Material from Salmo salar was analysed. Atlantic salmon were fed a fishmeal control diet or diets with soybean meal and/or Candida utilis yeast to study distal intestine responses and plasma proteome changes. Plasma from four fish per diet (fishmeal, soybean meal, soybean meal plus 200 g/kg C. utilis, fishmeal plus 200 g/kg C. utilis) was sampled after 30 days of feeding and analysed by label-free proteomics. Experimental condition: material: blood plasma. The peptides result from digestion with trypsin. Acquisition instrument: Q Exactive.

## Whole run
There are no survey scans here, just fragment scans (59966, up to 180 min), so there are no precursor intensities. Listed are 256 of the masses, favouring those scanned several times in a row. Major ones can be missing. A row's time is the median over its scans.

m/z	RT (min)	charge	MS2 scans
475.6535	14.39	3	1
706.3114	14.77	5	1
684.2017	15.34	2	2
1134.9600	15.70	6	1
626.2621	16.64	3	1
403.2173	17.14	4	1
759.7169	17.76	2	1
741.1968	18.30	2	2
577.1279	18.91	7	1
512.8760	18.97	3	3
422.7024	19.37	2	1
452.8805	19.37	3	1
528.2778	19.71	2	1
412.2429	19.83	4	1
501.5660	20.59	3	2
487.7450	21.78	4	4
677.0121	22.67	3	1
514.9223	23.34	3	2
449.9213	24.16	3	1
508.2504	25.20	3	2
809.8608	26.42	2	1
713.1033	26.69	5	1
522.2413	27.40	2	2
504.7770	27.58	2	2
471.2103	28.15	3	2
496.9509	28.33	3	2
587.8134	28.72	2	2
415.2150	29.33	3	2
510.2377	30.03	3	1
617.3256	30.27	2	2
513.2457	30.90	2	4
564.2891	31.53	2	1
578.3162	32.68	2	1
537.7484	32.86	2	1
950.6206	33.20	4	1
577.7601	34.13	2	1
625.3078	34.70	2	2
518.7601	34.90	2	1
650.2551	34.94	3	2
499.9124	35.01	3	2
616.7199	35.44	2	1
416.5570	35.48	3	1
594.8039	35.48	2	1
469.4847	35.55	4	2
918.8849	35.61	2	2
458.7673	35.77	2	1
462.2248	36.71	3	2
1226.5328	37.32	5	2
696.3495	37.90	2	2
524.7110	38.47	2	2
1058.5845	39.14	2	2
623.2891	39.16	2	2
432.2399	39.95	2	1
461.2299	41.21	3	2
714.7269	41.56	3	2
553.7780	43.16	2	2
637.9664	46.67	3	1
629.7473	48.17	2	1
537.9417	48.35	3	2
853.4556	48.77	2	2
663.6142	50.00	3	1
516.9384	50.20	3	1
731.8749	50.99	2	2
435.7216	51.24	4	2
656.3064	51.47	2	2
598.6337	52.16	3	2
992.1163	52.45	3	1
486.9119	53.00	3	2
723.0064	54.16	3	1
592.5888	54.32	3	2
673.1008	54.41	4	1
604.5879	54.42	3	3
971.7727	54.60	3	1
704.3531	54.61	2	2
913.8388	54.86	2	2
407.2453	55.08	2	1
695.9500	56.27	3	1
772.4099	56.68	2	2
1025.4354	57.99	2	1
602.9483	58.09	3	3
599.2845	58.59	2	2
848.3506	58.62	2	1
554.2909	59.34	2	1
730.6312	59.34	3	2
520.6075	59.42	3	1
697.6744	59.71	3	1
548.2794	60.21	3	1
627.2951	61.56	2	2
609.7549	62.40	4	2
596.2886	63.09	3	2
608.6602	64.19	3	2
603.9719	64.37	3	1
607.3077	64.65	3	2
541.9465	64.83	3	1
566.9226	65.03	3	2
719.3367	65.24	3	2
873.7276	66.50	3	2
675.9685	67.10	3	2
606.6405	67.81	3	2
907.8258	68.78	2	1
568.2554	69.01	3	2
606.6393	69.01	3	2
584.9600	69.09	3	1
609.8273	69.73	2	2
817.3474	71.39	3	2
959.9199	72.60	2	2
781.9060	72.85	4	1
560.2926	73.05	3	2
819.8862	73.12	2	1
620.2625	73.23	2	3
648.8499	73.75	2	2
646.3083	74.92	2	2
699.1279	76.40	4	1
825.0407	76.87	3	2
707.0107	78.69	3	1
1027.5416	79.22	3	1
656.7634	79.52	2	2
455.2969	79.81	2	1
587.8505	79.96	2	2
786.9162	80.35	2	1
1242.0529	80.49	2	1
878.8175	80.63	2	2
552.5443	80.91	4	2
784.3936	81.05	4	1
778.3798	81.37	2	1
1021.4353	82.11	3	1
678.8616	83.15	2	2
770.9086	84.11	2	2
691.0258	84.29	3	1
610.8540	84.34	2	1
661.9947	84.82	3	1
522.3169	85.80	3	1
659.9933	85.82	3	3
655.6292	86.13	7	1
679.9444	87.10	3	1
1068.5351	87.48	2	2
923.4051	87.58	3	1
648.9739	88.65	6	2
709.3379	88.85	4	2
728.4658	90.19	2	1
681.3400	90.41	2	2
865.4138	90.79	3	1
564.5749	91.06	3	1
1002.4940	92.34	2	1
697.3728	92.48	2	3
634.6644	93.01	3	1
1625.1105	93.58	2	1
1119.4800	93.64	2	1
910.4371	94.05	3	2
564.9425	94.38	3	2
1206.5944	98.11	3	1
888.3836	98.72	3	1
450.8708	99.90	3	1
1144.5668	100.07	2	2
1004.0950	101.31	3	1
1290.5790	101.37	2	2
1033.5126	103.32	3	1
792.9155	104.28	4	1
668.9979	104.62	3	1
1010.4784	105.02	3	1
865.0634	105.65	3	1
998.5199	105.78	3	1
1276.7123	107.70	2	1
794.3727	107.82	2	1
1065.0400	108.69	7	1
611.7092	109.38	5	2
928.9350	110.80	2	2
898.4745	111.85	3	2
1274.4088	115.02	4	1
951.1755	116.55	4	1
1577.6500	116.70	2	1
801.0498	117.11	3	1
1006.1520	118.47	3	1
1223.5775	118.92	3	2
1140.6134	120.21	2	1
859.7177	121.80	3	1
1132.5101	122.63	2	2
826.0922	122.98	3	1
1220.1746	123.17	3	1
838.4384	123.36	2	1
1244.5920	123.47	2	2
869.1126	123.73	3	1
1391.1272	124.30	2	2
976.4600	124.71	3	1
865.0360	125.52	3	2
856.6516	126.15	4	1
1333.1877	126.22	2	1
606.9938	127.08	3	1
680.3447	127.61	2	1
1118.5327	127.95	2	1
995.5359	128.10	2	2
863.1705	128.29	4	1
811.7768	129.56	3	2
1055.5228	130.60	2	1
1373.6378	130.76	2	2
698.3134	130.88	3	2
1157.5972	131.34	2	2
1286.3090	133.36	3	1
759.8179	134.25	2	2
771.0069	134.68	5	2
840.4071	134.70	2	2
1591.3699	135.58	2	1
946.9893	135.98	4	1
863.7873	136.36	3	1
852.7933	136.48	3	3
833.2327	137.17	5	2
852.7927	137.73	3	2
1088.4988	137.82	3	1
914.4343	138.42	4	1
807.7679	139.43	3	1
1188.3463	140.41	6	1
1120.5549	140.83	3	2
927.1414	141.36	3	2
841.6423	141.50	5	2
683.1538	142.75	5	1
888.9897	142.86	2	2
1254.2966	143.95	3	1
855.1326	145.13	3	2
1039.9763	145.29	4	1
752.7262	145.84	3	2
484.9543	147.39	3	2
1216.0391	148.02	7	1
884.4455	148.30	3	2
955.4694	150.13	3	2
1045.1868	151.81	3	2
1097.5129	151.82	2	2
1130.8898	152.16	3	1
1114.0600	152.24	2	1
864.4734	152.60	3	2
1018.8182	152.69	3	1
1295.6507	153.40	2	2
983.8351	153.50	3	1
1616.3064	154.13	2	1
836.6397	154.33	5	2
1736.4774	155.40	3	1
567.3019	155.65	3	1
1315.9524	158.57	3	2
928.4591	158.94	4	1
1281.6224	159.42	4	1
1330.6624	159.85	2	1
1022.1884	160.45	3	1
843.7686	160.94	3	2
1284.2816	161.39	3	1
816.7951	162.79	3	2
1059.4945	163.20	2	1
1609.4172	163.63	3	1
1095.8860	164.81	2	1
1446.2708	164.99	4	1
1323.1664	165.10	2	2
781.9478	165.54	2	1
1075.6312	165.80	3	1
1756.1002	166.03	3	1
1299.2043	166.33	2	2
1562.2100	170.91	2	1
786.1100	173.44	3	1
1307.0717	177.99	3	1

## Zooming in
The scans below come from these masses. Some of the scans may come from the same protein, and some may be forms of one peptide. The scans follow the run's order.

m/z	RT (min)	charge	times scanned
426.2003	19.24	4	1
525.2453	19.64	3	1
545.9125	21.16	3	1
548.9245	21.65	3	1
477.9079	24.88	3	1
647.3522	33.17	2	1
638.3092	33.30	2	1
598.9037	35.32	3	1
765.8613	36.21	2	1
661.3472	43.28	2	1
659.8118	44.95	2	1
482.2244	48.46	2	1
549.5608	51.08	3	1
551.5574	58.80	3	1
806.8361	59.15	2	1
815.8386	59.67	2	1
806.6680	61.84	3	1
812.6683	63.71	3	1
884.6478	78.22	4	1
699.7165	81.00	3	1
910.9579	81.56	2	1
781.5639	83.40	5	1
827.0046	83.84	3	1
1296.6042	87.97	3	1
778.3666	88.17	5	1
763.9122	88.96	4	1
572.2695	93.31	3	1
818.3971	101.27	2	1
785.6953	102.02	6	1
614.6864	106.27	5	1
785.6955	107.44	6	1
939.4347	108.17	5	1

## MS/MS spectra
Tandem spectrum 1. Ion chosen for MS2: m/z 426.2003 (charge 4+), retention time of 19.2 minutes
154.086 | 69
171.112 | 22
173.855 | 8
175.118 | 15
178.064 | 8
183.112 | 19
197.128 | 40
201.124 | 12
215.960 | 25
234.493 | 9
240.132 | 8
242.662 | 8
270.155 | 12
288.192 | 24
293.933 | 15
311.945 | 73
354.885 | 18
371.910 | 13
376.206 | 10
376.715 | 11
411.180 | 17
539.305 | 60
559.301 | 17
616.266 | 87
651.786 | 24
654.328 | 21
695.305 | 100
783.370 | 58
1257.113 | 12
Interpreted peaks:
171.112  int. GL
175.118  y1
183.112  int. LS-18
201.124  int. LS
270.155  y4^2
411.180  y9^3
539.305  y4
616.266  y9^2
651.786  y10^2
654.328  y5
695.305  y11^2
783.370  y6
Proposed peptides:
1. AAGLSAC[Carbamidomethyl]C[Carbamidomethyl]KEDAVH[Carbamidomethyl]R | 70%

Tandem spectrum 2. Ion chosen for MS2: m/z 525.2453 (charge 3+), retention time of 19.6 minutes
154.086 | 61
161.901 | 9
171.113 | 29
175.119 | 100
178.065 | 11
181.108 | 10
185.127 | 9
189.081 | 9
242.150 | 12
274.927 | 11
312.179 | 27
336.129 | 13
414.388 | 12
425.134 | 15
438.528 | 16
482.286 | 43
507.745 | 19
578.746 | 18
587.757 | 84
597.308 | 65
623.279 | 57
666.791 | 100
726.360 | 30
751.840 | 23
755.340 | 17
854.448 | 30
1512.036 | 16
Interpreted peaks:
171.113  int. GL
175.119  y1
242.150  b3
312.179  y2
482.286  y4
507.745  y8^2
578.746  y9-18^2
587.757  y9^2
597.308  y5
623.279  y10^2
666.791  y11^2
726.360  y6
751.840  y13^2
854.448  y7
Proposed peptides:
1. AGLSAC[Carbamidomethyl]C[Carbamidomethyl]KEDAVHR | 99%

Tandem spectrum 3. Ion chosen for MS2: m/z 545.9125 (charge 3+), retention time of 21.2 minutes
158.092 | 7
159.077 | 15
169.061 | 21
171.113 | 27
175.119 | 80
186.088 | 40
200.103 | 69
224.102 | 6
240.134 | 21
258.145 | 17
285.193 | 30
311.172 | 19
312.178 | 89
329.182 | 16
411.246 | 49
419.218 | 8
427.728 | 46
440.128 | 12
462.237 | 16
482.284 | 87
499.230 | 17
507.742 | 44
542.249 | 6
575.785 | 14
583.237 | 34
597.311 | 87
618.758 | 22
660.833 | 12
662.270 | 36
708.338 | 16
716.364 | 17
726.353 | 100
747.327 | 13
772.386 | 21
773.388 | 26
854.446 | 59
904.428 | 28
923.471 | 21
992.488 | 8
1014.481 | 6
Against scan 2, this peptide measures about 62.00 Da heavier. Recurring here: scan 2's y1, y2, y4, y5, y6, y7 and y8^2. Moved by the same mass, divided by the ion's charge: scan 2's y9^2 to 618.758 (y10^2 here).
Interpreted peaks:
158.092  y1-17
159.077  int. SA
171.113  int. GL
175.119  y1
200.103  b3
240.134  int. KE-18
258.145  int. KE
312.178  y2
329.182  int. AGLS
411.246  y3
419.218  y7-17^2
427.728  y7^2
440.128  int. C[Trioxidation]C[Carbamidomethyl]K
482.284  y4
499.230  y8-17^2
507.742  y8^2
583.237  y9^2
597.311  y5
618.758  y10^2
662.270  y11^2
708.338  y6-18
726.353  y6
747.327  y13^2
854.446  y7
1014.481  y8
Proposed peptides:
1. AAGLSAC[Trioxidation]C[Carbamidomethyl]KEDAVHR | 90%

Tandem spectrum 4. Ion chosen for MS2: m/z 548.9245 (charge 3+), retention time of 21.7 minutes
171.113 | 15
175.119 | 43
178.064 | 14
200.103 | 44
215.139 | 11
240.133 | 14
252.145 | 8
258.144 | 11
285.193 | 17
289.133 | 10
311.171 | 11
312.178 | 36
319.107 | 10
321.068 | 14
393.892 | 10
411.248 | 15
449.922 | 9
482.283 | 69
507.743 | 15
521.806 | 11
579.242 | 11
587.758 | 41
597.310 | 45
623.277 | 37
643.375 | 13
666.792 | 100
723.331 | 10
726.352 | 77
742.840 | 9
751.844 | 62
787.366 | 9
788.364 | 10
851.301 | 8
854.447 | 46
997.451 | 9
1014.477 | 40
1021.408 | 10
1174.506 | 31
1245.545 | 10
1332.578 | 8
Relative to scan 3, the neutral mass is about 9.04 Da heavier. Shared peaks include that scan's y2, y3, y4, y5, y6, y7, y8 and y8^2. Moved by the same mass, divided by the ion's charge: scan 3's y9^2 to 587.758, y10^2 to 623.277, y11^2 to 666.792, y13^2 to 751.844.
Interpreted peaks:
171.113  int. GL
175.119  y1
200.103  b3
240.133  int. KE-18
258.144  int. KE
289.133  int. C[Carbamidomethyl]K
312.178  y2
319.107  int. SAC[Carbamidomethyl]
321.068  int. C[Carbamidomethyl]C[Carbamidomethyl]
411.248  y3
482.283  y4
507.743  y8^2
579.242  y9-17^2
587.758  y9^2
597.310  y5
623.277  y10^2
666.792  y11^2
723.331  y12^2
726.352  y6
742.840  y13-18^2
751.844  y13^2
787.366  y14^2
854.447  y7
997.451  y8-17
1014.477  y8
1174.506  y9
1245.545  y10
1332.578  y11
Proposed peptides:
1. AAGLSAC[Carbamidomethyl]C[Carbamidomethyl]KEDAVHR | 99%

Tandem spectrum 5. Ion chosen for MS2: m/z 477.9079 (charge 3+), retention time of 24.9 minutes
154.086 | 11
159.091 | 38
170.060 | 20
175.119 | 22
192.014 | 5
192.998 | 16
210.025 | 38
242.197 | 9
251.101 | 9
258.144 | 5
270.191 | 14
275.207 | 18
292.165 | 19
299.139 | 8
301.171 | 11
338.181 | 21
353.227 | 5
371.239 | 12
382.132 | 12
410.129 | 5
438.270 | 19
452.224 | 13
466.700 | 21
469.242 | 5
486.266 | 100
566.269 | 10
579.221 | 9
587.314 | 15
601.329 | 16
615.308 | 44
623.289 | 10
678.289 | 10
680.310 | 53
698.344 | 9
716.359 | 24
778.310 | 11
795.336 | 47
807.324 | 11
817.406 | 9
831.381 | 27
Interpreted peaks:
275.207  y2
301.171  y4^2
438.270  y3
601.329  y4
615.308  b5
698.344  b6-18
716.359  b6
817.406  y6
831.381  b7
Proposed peptides:
1. K[Formyl]ITDETDYYKK | 35%
2. [Formyl]-KITDETDYYKK | 30%
3. KIT[Formyl]DETDYYKK | 15%
Too few site-determining ions to place the modification firmly.

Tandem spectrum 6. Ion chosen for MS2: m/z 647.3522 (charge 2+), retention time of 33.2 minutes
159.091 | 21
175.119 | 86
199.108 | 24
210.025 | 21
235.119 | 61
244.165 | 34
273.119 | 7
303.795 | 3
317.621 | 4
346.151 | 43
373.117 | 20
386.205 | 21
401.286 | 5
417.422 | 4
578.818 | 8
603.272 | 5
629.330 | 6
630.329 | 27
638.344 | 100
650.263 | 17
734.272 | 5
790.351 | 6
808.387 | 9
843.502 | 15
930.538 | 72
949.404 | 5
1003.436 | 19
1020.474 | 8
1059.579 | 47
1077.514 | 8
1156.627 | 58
Interpreted peaks:
175.119  y1
235.119  b2
346.151  b3-18
401.286  y3
578.818  y10^2
638.344  parent-18^2
843.502  y7
930.538  y8
1059.579  y9
1156.627  y10
Proposed peptides:
1. HPESSQQVILR | 99%

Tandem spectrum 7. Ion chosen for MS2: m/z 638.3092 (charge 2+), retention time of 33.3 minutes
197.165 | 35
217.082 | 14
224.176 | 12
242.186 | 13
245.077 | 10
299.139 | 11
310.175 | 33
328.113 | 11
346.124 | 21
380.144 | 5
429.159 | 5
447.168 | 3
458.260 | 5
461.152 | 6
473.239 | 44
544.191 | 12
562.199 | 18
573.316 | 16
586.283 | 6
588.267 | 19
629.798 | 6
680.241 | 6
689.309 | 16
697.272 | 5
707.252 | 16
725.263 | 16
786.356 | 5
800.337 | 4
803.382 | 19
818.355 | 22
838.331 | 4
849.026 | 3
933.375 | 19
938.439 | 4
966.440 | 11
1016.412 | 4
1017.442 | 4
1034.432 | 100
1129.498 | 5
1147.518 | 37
Interpreted peaks:
217.082  int. TD
224.176  b2-18
242.186  b2
245.077  int. DE
310.175  y2
328.113  int. TDE-18
346.124  int. TDE
380.144  int. TDY
447.168  int. TDET
458.260  b4
461.152  int. DETD
473.239  y3
588.267  y4
629.798  parent-17^2
689.309  y5
786.356  b7-17
800.337  y6-18
803.382  b7
818.355  y6
933.375  y7
938.439  a8
966.440  b8
1016.412  y8-18
1034.432  y8
1129.498  b9
1147.518  y9
Proposed peptides:
1. KITDETDYYK | 99%

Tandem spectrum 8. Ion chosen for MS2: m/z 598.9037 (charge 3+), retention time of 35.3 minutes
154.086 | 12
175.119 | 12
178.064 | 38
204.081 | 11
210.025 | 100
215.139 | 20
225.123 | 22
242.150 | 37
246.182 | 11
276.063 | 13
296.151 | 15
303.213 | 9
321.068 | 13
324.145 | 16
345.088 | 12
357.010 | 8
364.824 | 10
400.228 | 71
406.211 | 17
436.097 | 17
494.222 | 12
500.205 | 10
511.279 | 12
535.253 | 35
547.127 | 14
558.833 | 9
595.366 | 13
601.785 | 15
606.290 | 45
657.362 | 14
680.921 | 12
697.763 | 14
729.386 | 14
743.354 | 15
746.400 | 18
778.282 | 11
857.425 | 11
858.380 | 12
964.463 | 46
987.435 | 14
Interpreted peaks:
225.123  b2-17
242.150  b2
246.182  y2
406.211  y3
436.097  int. C[Carbamidomethyl]C[Carbamidomethyl]D
494.222  y8^2
535.253  y4
606.290  y5
743.354  y6
858.380  y7
987.435  y8
Proposed peptides:
1. LQC[Carbamidomethyl]C[Carbamidomethyl]DMEDHAEC[Carbamidomethyl]VK | 99%

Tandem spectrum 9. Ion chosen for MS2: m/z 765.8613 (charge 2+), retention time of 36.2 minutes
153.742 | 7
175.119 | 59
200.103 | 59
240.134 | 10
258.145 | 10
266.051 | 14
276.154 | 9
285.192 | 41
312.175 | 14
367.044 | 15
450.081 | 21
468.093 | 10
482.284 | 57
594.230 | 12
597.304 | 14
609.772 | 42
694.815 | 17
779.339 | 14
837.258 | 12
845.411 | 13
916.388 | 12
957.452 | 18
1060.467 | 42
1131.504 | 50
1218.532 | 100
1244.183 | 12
Relative to scan 4, this peptide measures about 114.04 Da lighter. The peaks in common include scan 4's b3, y1, y2, y4 and y5. Shifted by that mass, divided by the ion's charge: scan 4's y9 to 1060.467, y10 to 1131.504, y11 to 1218.532, y11^2 to 609.772, y13^2 to 694.815.
Interpreted peaks:
175.119  y1
200.103  b3
240.134  int. KE-18
258.145  int. KE
312.175  y2
482.284  y4
597.304  y5
609.772  y11^2
694.815  y13^2
916.388  b10-18
957.452  y8
1060.467  y9
1131.504  y10
1218.532  y11
Proposed peptides:
1. AAGLSACCKEDAVHR | 99%

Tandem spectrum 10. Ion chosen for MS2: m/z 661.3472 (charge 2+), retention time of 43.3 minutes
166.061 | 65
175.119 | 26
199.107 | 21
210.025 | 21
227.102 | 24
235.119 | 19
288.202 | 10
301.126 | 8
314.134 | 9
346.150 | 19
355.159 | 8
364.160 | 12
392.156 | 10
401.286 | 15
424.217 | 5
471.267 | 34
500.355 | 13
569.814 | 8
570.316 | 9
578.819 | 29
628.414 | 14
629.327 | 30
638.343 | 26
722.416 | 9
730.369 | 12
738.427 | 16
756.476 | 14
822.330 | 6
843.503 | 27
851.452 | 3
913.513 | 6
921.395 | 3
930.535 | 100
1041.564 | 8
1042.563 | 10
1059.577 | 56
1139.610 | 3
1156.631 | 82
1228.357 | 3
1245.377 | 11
Relative to scan 6, this peptide measures about 27.99 Da heavier. Recurring here: that scan's y1, y3, y7, y8, y9, y10 and y10^2.
Interpreted peaks:
166.061  b1
175.119  y1
199.107  int. PE-28
227.102  int. PE
235.119  a2
288.202  y2
314.134  int. PES
364.160  a3
392.156  b3
401.286  y3
500.355  y4
569.814  y10-18^2
570.316  y10-18^2 13C
578.819  y10^2
628.414  y5
756.476  y6
822.330  b7
843.503  y7
913.513  y8-17
930.535  y8
1041.564  y9-18
1042.563  y9-18 13C
1059.577  y9
1139.610  y10-17
1156.631  y10
Proposed peptides:
1. [Formyl]-HPESSQQVILR | 90%

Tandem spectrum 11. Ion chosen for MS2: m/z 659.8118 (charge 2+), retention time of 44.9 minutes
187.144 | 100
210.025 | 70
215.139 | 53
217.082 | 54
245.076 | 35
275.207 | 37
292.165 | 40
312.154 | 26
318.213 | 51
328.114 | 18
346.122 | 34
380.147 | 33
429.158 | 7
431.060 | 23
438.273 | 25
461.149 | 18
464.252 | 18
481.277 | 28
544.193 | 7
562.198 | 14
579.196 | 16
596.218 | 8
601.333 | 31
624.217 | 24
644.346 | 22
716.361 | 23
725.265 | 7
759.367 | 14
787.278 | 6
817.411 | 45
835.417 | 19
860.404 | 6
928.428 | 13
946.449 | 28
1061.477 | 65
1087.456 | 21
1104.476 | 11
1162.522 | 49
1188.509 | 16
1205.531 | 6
Interpreted peaks: none made
Proposed peptides: no reliable match

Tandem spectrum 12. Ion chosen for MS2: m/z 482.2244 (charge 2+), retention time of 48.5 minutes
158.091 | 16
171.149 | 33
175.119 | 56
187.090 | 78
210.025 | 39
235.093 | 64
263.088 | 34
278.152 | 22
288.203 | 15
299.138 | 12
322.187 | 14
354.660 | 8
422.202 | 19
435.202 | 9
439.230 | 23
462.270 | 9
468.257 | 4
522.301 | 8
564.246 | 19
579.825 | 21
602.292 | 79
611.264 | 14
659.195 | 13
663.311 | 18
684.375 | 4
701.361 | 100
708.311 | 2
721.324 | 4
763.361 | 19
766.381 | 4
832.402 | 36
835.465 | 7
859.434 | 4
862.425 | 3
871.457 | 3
Interpreted peaks:
158.091  y1-17
175.119  y1
235.093  a2
263.088  b2
422.202  y3-17
439.230  y3
602.292  y4
701.361  y5
832.402  y6
Proposed peptides:
1. MMVYYTR | 99%

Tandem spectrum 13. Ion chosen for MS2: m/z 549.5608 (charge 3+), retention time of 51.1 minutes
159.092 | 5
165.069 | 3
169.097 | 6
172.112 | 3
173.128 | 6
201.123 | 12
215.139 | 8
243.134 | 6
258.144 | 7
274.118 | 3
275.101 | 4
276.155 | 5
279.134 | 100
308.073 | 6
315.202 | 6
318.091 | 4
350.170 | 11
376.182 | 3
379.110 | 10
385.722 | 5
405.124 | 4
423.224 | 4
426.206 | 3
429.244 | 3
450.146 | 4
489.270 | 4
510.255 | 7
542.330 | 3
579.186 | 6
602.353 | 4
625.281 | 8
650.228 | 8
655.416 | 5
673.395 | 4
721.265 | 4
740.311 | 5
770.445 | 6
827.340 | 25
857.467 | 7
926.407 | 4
Interpreted peaks:
258.144  y2-18
276.155  y2
308.073  b2
318.091  int. SDD
379.110  b3
405.124  int. SDDS
423.224  y3
450.146  b4
510.255  y4
579.186  b5
625.281  y5
650.228  b6
721.265  b7
740.311  y6
827.340  y7
926.407  y8
Proposed peptides:
1. M[Oxidation]C[Carbamidomethyl]AAEAAVSDDSFEK | 99%
Likely interfering peptide: LESPAIINDK (2+, m/z 550.30): b2 243.134, y3 376.182, y4 489.270, y5 602.353, y8 857.467

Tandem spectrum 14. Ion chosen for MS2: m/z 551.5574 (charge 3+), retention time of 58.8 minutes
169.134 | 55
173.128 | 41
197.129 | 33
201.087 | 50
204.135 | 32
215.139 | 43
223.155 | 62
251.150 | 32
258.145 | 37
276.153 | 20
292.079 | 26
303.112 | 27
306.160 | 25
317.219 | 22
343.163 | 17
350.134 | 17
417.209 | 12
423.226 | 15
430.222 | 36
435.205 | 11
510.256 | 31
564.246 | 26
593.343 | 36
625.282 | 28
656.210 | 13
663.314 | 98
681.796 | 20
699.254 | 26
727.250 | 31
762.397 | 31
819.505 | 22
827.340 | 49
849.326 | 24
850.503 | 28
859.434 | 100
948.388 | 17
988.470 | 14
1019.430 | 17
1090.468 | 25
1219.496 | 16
Compared with scan 13, this peptide measures about 5.99 Da heavier. The peaks in common include that scan's y2, y3, y4 and y5.
Interpreted peaks:
258.145  y2-18
276.153  y2
292.079  b2
303.112  int. C[Carbamidomethyl]AA
343.163  int. AAEA
350.134  int. DSF
423.226  y3
510.256  y4
625.282  y5
849.326  y7
948.388  y8
1019.430  y9
1090.468  y10
1219.496  y11
Proposed peptides:
1. MC[Carbamidomethyl]AAEAAVSDDSFEK with a sodium ion in place of a proton (+21.982 Da); the site is not settled | 90%

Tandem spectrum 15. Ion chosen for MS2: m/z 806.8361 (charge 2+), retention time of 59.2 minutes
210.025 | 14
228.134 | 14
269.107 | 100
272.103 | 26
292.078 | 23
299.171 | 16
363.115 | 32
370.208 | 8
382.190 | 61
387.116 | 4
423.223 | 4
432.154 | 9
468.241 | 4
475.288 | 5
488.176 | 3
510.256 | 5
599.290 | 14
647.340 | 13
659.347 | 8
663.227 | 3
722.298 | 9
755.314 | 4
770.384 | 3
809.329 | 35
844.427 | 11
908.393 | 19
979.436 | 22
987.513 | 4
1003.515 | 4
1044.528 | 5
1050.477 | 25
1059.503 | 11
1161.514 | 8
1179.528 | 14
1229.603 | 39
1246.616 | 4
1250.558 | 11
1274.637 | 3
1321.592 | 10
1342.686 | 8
Interpreted peaks:
292.078  b2
363.115  b3
387.116  int. SD[Dehydrated]DS
423.223  y3
432.154  int. C[Carbamidomethyl]AAE
510.256  y4
722.298  y6
809.329  y7
908.393  y8
979.436  y9
1050.477  y10
1161.514  y11-18
1250.558  y12
1321.592  y13
Proposed peptides:
1. MC[Carbamidomethyl]AAEAAVSD[Dehydrated]DSFEK | 45%
2. MC[Carbamidomethyl]AAEAAVSDD[Dehydrated]SFEK | 45%
Too few site-determining ions to place the modification firmly.

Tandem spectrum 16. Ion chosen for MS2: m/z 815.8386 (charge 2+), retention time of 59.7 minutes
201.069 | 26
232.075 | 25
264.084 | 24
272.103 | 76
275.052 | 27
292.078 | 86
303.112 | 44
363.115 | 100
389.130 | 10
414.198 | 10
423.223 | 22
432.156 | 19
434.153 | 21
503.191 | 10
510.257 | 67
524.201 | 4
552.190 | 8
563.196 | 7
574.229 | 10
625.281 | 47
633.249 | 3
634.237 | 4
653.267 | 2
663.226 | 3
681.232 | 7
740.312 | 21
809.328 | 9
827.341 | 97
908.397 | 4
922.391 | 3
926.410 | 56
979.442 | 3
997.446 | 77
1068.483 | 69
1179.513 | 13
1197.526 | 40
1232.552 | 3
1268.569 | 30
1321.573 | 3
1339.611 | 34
Against scan 13, this peptide measures about 16.00 Da lighter. Recurring here: that scan's y3, y4, y5, y6, y7 and y8. Shifted by that mass: that scan's b2 to 292.078, b3 to 363.115, b4 to 434.153, b5 to 563.196, b6 to 634.237.
Interpreted peaks:
232.075  int. C[Carbamidomethyl]A
264.084  a2
292.078  b2
303.112  int. C[Carbamidomethyl]AA
363.115  b3
423.223  y3
432.156  int. C[Carbamidomethyl]AAE
434.153  b4
510.257  y4
563.196  b5
625.281  y5
634.237  b6
740.312  y6
809.328  y7-18
827.341  y7
908.397  y8-18
926.410  y8
979.442  y9-18
997.446  y9
1068.483  y10
1179.513  y11-18
1197.526  y11
1268.569  y12
1339.611  y13
Proposed peptides:
1. MC[Carbamidomethyl]AAEAAVSDDSFEK | 99%

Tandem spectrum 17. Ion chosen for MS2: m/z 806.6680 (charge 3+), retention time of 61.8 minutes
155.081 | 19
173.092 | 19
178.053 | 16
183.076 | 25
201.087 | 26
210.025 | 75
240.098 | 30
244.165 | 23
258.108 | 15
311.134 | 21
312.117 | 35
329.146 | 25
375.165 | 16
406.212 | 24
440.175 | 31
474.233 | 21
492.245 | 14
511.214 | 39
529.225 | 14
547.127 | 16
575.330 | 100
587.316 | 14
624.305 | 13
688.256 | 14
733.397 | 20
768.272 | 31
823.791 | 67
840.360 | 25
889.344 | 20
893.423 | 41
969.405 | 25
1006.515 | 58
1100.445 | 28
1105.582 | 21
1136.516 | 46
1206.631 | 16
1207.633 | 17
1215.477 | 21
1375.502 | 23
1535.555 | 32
Interpreted peaks:
173.092  a2
183.076  b2-18
201.087  b2
240.098  int. EQ-18
258.108  int. EQ
311.134  int. AEQ-18
312.117  b3-18
329.146  int. AEQ
406.212  y3
440.175  b4-18
511.214  b5-18
529.225  b5
688.256  y11^2
768.272  y12^2
823.791  y13-17^2
840.360  y7
969.405  y8
1100.445  y9
1215.477  y10
1375.502  y11
Proposed peptides:
1. EAEQALLQC[Carbamidomethyl]C[Carbamidomethyl]DMED[Dehydrated]HAEC[Carbamidomethyl]VK | 30%
2. EAEQALLQC[Carbamidomethyl]C[Carbamidomethyl]DMEDHAE[Dehydrated]C[Carbamidomethyl]VK | 5%
Too few site-determining ions to place the modification firmly.

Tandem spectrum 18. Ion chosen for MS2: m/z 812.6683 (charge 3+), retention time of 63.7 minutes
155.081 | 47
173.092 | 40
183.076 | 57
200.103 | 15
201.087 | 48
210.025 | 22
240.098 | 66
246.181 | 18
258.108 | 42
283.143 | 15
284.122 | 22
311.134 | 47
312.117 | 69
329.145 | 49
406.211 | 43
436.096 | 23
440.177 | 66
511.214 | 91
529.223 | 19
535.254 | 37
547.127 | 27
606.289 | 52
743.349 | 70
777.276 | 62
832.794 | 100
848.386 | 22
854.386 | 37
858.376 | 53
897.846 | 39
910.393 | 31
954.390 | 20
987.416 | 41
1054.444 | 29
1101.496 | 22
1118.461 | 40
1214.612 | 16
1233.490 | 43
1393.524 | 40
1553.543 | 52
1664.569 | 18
Against scan 8, the neutral mass is about 641.29 Da heavier. Shared peaks include that scan's y2, y3, y4, y5, y6, y7 and y8.
Interpreted peaks:
173.092  a2
183.076  b2-18
200.103  int. QA
201.087  b2
240.098  int. EQ-18
246.181  y2
258.108  int. EQ
311.134  int. AEQ-18
312.117  b3-18
329.145  int. AEQ
406.211  y3
436.096  int. C[Carbamidomethyl]C[Carbamidomethyl]D
440.177  b4-18
511.214  b5-18
529.223  b5
535.254  y4
606.289  y5
743.349  y6
777.276  y12^2
832.794  y13-17^2
858.376  y7
897.846  y14^2
954.390  y15^2
987.416  y8
1118.461  y9
1233.490  y10
1393.524  y11
1553.543  y12
1664.569  y13-17
Proposed peptides:
1. EAEQALLQC[Carbamidomethyl]C[Carbamidomethyl]DMEDHAEC[Carbamidomethyl]VK | 98%

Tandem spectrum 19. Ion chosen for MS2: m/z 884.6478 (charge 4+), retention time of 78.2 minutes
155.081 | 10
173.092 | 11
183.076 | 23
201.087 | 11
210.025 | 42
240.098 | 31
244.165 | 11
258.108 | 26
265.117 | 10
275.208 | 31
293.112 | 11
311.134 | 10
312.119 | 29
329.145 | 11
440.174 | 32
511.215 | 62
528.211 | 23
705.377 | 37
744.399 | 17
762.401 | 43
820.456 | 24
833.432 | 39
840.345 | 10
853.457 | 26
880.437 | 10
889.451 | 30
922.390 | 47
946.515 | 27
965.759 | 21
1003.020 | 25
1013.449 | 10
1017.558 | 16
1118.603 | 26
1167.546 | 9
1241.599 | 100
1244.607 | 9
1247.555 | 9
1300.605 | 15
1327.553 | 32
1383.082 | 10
Interpreted peaks:
173.092  a2
183.076  b2-18
201.087  b2
240.098  int. EQ-18
258.108  int. EQ
275.208  y2
311.134  int. AEQ-18
312.119  b3-18
329.145  int. AEQ
440.174  b4-18
511.215  b5-18
705.377  y6
744.399  y7-18
762.401  y7
833.432  y8
840.345  b21^3
853.457  y16^2
946.515  y9
1017.558  y10
1118.603  y11
Proposed peptides:
1. EAEQALLQC[Carbamidomethyl]C[Carbamidomethyl]DMEDHAEC[Carbamidomethyl]VKTALAGSDIDKK | 90%

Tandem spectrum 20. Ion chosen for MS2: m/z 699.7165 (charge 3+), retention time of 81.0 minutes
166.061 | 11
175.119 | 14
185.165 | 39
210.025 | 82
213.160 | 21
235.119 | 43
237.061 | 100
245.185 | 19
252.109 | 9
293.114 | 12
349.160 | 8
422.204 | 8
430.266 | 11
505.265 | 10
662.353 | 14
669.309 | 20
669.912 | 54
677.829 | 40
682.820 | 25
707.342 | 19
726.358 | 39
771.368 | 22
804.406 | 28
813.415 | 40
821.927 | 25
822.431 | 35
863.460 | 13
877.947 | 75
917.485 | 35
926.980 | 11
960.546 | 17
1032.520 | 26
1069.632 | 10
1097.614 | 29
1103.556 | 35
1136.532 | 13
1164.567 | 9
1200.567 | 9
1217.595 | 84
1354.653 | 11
Interpreted peaks:
185.165  a2
213.160  b2
245.185  y2
505.265  b4
662.353  b11^2
804.406  b14-18^2
813.415  b14^2
926.980  b16^2
960.546  b8
1097.614  b9
Proposed peptides:
1. LVYEISVRHPESSQQVIL | 90%

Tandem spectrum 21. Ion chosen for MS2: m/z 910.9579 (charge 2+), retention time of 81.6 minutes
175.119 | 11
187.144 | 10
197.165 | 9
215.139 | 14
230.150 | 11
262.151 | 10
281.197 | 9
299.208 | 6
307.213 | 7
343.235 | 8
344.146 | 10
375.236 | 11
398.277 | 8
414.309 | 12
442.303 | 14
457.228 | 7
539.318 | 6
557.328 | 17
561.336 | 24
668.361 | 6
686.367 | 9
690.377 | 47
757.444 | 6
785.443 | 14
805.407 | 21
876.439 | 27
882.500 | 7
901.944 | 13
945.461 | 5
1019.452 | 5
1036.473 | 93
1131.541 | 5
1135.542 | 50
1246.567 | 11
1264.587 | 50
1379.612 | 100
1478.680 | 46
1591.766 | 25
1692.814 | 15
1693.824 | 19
Interpreted peaks:
175.119  y1
187.144  int. TL-28
215.139  int. TL
230.150  b2
262.151  y2
343.235  b3
344.146  int. VDE
375.236  y3
414.309  a4
442.303  b4
457.228  int. LVDE
539.318  b5-18
557.328  b5
561.336  y5
668.361  b6-18
686.367  b6
690.377  y6
757.444  a7
785.443  b7
805.407  y7
876.439  y8
901.944  parent-18^2
1019.452  y9-17
1036.473  y9
1131.541  b10
1135.542  y10
1246.567  y11-18
1264.587  y11
1379.612  y12
1478.680  y13
1591.766  y14
1692.814  y15
1693.824  y15 13C
Proposed peptides:
1. KTLVDEVC[Carbamidomethyl]ADESVLSR | 99%

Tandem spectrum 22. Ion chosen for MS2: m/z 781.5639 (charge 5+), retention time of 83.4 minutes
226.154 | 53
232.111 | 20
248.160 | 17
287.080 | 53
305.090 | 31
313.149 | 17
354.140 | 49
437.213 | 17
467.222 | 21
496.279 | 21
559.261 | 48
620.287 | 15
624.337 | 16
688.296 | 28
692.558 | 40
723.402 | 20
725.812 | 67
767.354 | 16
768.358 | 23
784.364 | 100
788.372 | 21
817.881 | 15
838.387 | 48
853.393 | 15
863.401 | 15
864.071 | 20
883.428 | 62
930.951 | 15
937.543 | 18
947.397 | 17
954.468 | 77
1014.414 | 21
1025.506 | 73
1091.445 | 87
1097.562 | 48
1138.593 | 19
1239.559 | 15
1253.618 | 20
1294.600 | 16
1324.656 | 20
Interpreted peaks:
226.154  int. KP
248.160  y2
287.080  b3-18
305.090  b3
354.140  int. SEH
437.213  int. DIHA
467.222  int. LSEH
496.279  y4
624.337  y5
784.364  y6
863.401  y23^3
883.428  y7
954.468  y8
1025.506  y9
1091.445  b10
1138.593  y10
1253.618  y11
1294.600  y23^2
1324.656  y12
Proposed peptides:
1. GSC[Carbamidomethyl]VEAM[Oxidation]KPDPKPDGLSEHYDIHADIAAVC[Carbamidomethyl]QTFTK | 90%

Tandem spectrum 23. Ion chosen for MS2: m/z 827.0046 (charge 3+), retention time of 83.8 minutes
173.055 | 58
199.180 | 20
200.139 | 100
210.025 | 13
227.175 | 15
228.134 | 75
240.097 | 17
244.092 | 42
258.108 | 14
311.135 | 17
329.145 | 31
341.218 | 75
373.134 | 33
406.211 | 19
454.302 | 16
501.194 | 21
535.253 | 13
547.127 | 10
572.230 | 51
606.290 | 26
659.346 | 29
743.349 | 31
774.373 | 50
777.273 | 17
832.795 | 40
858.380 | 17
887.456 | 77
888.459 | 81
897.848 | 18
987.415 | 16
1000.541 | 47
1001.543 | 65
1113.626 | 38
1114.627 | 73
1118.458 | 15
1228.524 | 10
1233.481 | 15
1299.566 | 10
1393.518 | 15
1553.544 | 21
Compared with scan 18, the neutral mass is about 43.01 Da heavier. Shared peaks include that scan's y7, y8, y9, y10, y11, y12, y12^2 and y14^2. Shifted by that mass: scan 18's b2 to 244.092, b5 to 572.230.
Interpreted peaks:
173.055  b1
244.092  b2
311.135  int. AEQ-18
329.145  int. AEQ
373.134  b3
406.211  y3
501.194  b4
535.253  y4
572.230  b5
606.290  y5
743.349  y6
777.273  y12^2
832.795  y13-17^2
858.380  y7
897.848  y14^2
987.415  y8
1118.458  y9
1233.481  y10
1393.518  y11
1553.544  y12
Proposed peptides:
1. [Carbamyl]-EAEQALLQC[Carbamidomethyl]C[Carbamidomethyl]DMEDHAEC[Carbamidomethyl]VK | 90%

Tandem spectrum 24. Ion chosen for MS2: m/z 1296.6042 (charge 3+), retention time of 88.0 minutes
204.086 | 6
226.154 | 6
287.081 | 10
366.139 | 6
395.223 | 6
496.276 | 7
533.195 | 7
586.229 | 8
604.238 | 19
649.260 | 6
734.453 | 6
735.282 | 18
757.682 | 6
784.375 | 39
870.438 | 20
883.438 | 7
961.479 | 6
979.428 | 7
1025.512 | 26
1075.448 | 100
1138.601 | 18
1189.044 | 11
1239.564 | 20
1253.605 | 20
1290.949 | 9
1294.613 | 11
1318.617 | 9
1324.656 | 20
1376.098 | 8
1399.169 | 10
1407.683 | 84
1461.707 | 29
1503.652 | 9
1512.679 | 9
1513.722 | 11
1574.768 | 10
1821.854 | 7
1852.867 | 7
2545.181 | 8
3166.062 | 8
Compared with scan 22, the neutral mass is about 15.99 Da lighter. Recurring here: scan 22's y4, y6, y7, y9, y10, y11, y12 and y23^2. Moved by the same mass: scan 22's b10 to 1075.448.
Interpreted peaks:
226.154  int. KP
287.081  b3-18
395.223  y3
496.276  y4
533.195  b5
586.229  b6-18
604.238  b6
735.282  b7
784.375  y6
883.438  y7
1025.512  y9
1075.448  b10
1138.601  y10
1253.605  y11
1290.949  parent-17^3
1294.613  y23^2
1324.656  y12
1461.707  y13
1512.679  b14
1852.867  y16
Proposed peptides:
1. GSC[Carbamidomethyl]VEAMKPDPKPDGLSEHYDIHADIAAVC[Carbamidomethyl]QTFTK | 90%

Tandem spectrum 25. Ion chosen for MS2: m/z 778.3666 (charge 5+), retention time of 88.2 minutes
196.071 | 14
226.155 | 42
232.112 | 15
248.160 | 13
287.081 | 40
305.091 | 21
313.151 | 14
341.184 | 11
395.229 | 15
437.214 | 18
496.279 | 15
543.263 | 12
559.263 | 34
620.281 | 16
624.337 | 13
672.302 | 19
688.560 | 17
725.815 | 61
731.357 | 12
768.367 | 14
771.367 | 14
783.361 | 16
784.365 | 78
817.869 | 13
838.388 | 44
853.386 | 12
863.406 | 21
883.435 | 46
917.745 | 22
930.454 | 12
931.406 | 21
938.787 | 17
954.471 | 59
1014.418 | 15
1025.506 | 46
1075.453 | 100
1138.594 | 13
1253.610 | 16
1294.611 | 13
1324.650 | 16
Same neutral mass as scan 24, in a different charge state and at about the same time. Recurring here: scan 24's y4, y6, y7, y9, y10, y11, y12 and y23^2.
Interpreted peaks:
226.155  int. KP
248.160  y2
287.081  b3-18
305.091  b3
341.184  int. KPD
395.229  y3
437.214  int. DIHA
496.279  y4
624.337  y5
731.357  y13^2
784.365  y6
863.406  y23^3
883.435  y7
954.471  y8
1025.506  y9
1075.453  b10
1138.594  y10
1253.610  y11
1294.611  y23^2
1324.650  y12
Proposed peptides:
1. GSC[Carbamidomethyl]VEAMKPDPKPDGLSEHYDIHADIAAVC[Carbamidomethyl]QTFTK | 90%

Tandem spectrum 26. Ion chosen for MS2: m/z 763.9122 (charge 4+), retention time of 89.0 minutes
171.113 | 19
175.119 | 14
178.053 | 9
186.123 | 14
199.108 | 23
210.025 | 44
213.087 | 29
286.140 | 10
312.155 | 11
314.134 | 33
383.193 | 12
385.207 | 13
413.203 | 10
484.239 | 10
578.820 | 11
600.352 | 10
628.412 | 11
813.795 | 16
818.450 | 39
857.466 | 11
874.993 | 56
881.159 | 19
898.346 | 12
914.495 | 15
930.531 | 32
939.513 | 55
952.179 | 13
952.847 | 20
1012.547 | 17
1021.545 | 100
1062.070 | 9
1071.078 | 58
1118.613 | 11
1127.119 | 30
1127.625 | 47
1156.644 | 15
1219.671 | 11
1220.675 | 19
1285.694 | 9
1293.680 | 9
Against scan 6, this peptide measures about 1758.93 Da heavier. Shared peaks include that scan's y1, y8 and y10^2.
Interpreted peaks:
171.113  a2
175.119  y1
186.123  int. GK
199.108  b2
213.087  int. PD
286.140  a3
312.155  int. PDV
314.134  b3
383.193  int. PDVA
385.207  a4
413.203  b4
484.239  b5
578.820  y10^2
628.412  y5
818.450  y14^2
874.993  y15^2
930.531  y8
939.513  y16^2
952.179  y25^3
1012.547  b10
1118.613  y19-17^2
1127.119  y19^2
1127.625  y19^2 13C
1219.671  y21^2
1293.680  y11
Proposed peptides:
1. TPDVAMGKLVYEISVRHPESSQQVILR | 99%

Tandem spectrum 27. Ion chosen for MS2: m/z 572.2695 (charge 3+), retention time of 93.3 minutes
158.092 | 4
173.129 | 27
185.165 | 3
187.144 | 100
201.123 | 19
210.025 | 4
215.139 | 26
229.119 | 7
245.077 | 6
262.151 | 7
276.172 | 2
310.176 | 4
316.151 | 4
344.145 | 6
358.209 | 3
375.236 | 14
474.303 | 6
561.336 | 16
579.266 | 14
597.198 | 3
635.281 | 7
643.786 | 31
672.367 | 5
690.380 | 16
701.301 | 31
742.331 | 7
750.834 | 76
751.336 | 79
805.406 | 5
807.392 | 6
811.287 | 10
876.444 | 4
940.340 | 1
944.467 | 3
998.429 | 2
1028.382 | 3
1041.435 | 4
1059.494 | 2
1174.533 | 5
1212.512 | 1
Interpreted peaks: none made
Proposed peptides: not identified

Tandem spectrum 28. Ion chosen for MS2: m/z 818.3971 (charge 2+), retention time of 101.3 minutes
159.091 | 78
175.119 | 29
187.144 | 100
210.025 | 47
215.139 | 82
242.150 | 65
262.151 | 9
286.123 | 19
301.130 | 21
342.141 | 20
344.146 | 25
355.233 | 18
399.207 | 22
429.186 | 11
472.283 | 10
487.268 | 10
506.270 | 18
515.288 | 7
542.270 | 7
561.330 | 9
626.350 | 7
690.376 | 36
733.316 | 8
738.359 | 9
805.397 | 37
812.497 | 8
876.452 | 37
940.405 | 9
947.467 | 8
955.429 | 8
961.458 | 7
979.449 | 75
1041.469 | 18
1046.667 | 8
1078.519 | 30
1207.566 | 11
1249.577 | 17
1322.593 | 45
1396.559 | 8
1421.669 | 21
Compared with scan 21, this peptide measures about 185.12 Da lighter. Recurring here: scan 21's y1, y2, y5, y6, y7 and y8.
Interpreted peaks:
175.119  y1
187.144  a2
215.139  b2
262.151  y2
344.146  int. VDE
561.330  y5
690.376  y6
805.397  y7
876.452  y8
961.458  y9-18
979.449  y9
1078.519  y10
1207.566  y11
1322.593  y12
1421.669  y13
Proposed peptides:
1. TLVDEVCADESVLSR | 99%

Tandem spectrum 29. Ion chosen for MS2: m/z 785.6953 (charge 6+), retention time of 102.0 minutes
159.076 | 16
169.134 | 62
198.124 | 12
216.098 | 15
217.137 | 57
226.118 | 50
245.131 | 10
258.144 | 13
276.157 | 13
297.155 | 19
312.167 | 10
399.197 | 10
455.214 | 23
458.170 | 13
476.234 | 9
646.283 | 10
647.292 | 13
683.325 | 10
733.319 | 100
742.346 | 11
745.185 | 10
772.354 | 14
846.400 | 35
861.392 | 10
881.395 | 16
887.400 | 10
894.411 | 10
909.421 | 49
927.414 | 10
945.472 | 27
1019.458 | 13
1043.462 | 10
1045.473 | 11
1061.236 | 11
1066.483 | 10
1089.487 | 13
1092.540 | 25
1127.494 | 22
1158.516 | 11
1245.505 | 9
Interpreted peaks:
159.076  int. AS
198.124  int. PQ-28
217.137  a2
226.118  int. PQ
245.131  b2
258.144  y2-18
276.157  y2
297.155  int. PQA
458.170  int. PC[Carbamidomethyl]AE
476.234  y4
646.283  int. PQASFD
733.319  y6
772.354  y13^2
846.400  y7
881.395  y22^3
945.472  y8
1089.487  y18^2
1092.540  y9
Proposed peptides:
1. IMPQASFDQLHM[Oxidation]VSETVHDVLHAC[Carbamidomethyl]C[Carbamidomethyl]KDEQGHFVLPC[Carbamidomethyl]AEEK | 85%
2. IM[Oxidation]PQASFDQLHMVSETVHDVLHAC[Carbamidomethyl]C[Carbamidomethyl]KDEQGHFVLPC[Carbamidomethyl]AEEK | 5%
Too few site-determining ions to place the modification firmly.

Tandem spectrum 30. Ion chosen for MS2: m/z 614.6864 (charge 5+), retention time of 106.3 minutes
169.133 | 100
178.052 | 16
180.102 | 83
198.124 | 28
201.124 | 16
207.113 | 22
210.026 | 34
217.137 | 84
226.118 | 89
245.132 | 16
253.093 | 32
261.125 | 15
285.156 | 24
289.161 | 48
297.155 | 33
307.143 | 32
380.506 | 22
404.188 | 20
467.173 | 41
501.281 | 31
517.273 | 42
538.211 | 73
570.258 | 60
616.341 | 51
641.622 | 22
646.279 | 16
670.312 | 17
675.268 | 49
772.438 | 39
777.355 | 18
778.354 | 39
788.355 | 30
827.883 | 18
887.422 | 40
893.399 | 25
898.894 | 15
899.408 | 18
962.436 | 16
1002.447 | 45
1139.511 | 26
Interpreted peaks:
261.125  b2
297.155  int. PQA
307.143  y2
380.506  y9^3
467.173  y3
538.211  y4
570.258  y9^2
641.622  y16^3
646.279  int. PQASFD
670.312  y11^2
675.268  y5
778.354  y13^2
788.355  y6
827.883  y14^2
887.422  y7
893.399  y15^2
1002.447  y8
1139.511  y9
Proposed peptides:
1. IM[Oxidation]PQASFDQLHMVSETVHDVLHAC[Carbamidomethyl]C[Carbamidomethyl]K | 80%
2. IMPQASFDQLHM[Oxidation]VSETVHDVLHAC[Carbamidomethyl]C[Carbamidomethyl]K | 20%
Too few site-determining ions to place the modification firmly.
Likely interfering peptide: GINILNSNLEGVVIDNR (3+, m/z 614.00): b3 285.156, y2 289.161, y3 404.188, y4 517.273, y5 616.341

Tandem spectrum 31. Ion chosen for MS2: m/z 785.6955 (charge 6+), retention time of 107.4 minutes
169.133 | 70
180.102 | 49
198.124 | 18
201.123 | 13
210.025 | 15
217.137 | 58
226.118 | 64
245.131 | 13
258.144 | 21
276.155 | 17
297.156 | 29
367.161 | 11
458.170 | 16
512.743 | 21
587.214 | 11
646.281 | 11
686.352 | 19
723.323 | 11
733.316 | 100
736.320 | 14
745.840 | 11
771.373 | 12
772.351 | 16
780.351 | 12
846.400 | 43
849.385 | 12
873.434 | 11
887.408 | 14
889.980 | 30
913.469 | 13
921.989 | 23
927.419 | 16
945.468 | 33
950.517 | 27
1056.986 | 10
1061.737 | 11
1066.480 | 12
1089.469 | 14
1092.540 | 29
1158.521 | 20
Same precursor as scan 29, but 5 min later. Shared peaks include that scan's b2, y2, y6, y7, y8, y9 and y18^2.
Interpreted peaks:
217.137  a2
245.131  b2
258.144  y2-18
276.155  y2
297.156  int. PQA
367.161  y6^2
458.170  int. PC[Carbamidomethyl]AE
587.214  int. PC[Carbamidomethyl]AEE
646.281  int. PQASFD
733.316  y6
846.400  y7
945.468  y8
1089.469  y18^2
1092.540  y9
Proposed peptides:
1. IMPQASFDQLHM[Oxidation]VSETVHDVLHAC[Carbamidomethyl]C[Carbamidomethyl]KDEQGHFVLPC[Carbamidomethyl]AEEK | 55%

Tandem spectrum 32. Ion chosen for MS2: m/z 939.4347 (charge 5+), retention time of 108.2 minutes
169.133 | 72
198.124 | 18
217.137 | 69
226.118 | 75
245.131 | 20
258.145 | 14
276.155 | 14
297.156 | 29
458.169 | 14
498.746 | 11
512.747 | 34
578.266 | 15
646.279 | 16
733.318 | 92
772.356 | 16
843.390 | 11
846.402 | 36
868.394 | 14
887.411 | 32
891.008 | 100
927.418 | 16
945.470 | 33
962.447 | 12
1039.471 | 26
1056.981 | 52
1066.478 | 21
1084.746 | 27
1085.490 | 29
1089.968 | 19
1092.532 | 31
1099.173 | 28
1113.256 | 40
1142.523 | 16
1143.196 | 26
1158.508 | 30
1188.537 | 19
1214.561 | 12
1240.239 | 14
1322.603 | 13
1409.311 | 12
Relative to scan 29, this peptide measures about 15.99 Da lighter. The peaks in common include that scan's b2, y2, y6, y7, y8, y9 and y13^2.
Interpreted peaks:
217.137  a2
245.131  b2
258.145  y2-18
276.155  y2
297.156  int. PQA
458.169  int. PC[Carbamidomethyl]AE
646.279  int. PQASFD
733.318  y6
772.356  y13^2
846.402  y7
945.470  y8
1092.532  y9
1142.523  y29^3
Proposed peptides:
1. IMPQASFDQLHMVSETVHDVLHAC[Carbamidomethyl]C[Carbamidomethyl]KDEQGHFVLPC[Carbamidomethyl]AEEK | 60%

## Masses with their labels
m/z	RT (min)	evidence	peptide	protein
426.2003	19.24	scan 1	AAGLSAC[Carbamidomethyl]C[Carbamidomethyl]KEDAVH[Carbamidomethyl]R (uncertain)	alb1 (or a close relative), if the peptide is right
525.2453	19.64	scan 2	AGLSAC[Carbamidomethyl]C[Carbamidomethyl]KEDAVHR	alb1 (or a close relative)
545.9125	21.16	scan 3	AAGLSAC[Trioxidation]C[Carbamidomethyl]KEDAVHR	alb1 (or a close relative)
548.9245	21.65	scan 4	AAGLSAC[Carbamidomethyl]C[Carbamidomethyl]KEDAVHR	alb1 (or a close relative)
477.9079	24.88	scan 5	K[Formyl]ITDETDYYKK (only a guess)	alb1 (or a close relative), if the peptide is right
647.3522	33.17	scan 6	HPESSQQVILR	alb1 (or a close relative)
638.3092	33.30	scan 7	KITDETDYYK	alb1 (or a close relative)
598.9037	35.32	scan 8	LQC[Carbamidomethyl]C[Carbamidomethyl]DMEDHAEC[Carbamidomethyl]VK	alb1 (or a close relative)
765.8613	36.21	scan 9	AAGLSACCKEDAVHR	alb1 (or a close relative)
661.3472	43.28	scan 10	[Formyl]-HPESSQQVILR	alb1 (or a close relative)
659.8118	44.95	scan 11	not assigned	-
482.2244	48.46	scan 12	MMVYYTR	alb1 (or a close relative)
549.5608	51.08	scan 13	M[Oxidation]C[Carbamidomethyl]AAEAAVSDDSFEK	alb1
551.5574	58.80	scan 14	MC[Carbamidomethyl]AAEAAVSDDSFEK + a sodium ion in place of a proton (+21.982 Da) (site open)	alb1
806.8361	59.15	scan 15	MC[Carbamidomethyl]AAEAAVSD[Dehydrated]DSFEK (site uncertain)	alb1
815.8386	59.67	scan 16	MC[Carbamidomethyl]AAEAAVSDDSFEK	alb1
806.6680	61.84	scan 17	EAEQALLQC[Carbamidomethyl]C[Carbamidomethyl]DMED[Dehydrated]HAEC[Carbamidomethyl]VK (only a guess)	alb1 (or a close relative), if the peptide is right
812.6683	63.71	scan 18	EAEQALLQC[Carbamidomethyl]C[Carbamidomethyl]DMEDHAEC[Carbamidomethyl]VK	alb1 (or a close relative)
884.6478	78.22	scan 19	EAEQALLQC[Carbamidomethyl]C[Carbamidomethyl]DMEDHAEC[Carbamidomethyl]VKTALAGSDIDKK	alb1 (or a close relative)
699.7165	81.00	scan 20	LVYEISVRHPESSQQVIL	alb1 (or a close relative)
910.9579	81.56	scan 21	KTLVDEVC[Carbamidomethyl]ADESVLSR	alb1 (or a close relative)
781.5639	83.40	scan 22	GSC[Carbamidomethyl]VEAM[Oxidation]KPDPKPDGLSEHYDIHADIAAVC[Carbamidomethyl]QTFTK	alb1
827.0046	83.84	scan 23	[Carbamyl]-EAEQALLQC[Carbamidomethyl]C[Carbamidomethyl]DMEDHAEC[Carbamidomethyl]VK	alb1 (or a close relative)
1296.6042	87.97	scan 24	GSC[Carbamidomethyl]VEAMKPDPKPDGLSEHYDIHADIAAVC[Carbamidomethyl]QTFTK	alb1
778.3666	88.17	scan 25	GSC[Carbamidomethyl]VEAMKPDPKPDGLSEHYDIHADIAAVC[Carbamidomethyl]QTFTK	alb1
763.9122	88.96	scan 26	TPDVAMGKLVYEISVRHPESSQQVILR	alb1 (or a close relative)
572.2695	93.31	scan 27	not assigned	-
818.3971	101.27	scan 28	TLVDEVCADESVLSR	alb1 (or a close relative)
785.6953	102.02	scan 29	IMPQASFDQLHM[Oxidation]VSETVHDVLHAC[Carbamidomethyl]C[Carbamidomethyl]KDEQGHFVLPC[Carbamidomethyl]AEEK (site uncertain)	alb1
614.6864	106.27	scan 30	IM[Oxidation]PQASFDQLHMVSETVHDVLHAC[Carbamidomethyl]C[Carbamidomethyl]K (site uncertain)	alb1 (or a close relative)
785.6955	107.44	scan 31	IMPQASFDQLHM[Oxidation]VSETVHDVLHAC[Carbamidomethyl]C[Carbamidomethyl]KDEQGHFVLPC[Carbamidomethyl]AEEK (uncertain)	alb1, if the peptide is right
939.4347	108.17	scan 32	IMPQASFDQLHMVSETVHDVLHAC[Carbamidomethyl]C[Carbamidomethyl]KDEQGHFVLPC[Carbamidomethyl]AEEK (uncertain)	alb1, if the peptide is right

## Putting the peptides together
- Scans 2, 3, 4, 6, 7, 8, 9, 10, 12, 13, 14, 15, 16, 18, 19, 20, 21, 22, 23, 24, 25, 26, 28, 29 and 30: 16 peptides of Albumin 1 (alb1, P21848). These scans cover residues 276-368, 372-411, 413-427 and 429-475 of its 608 residues. 13 of the peptides could also come from a close relative. Scans 1, 5, 17, 31 and 32 may belong here too.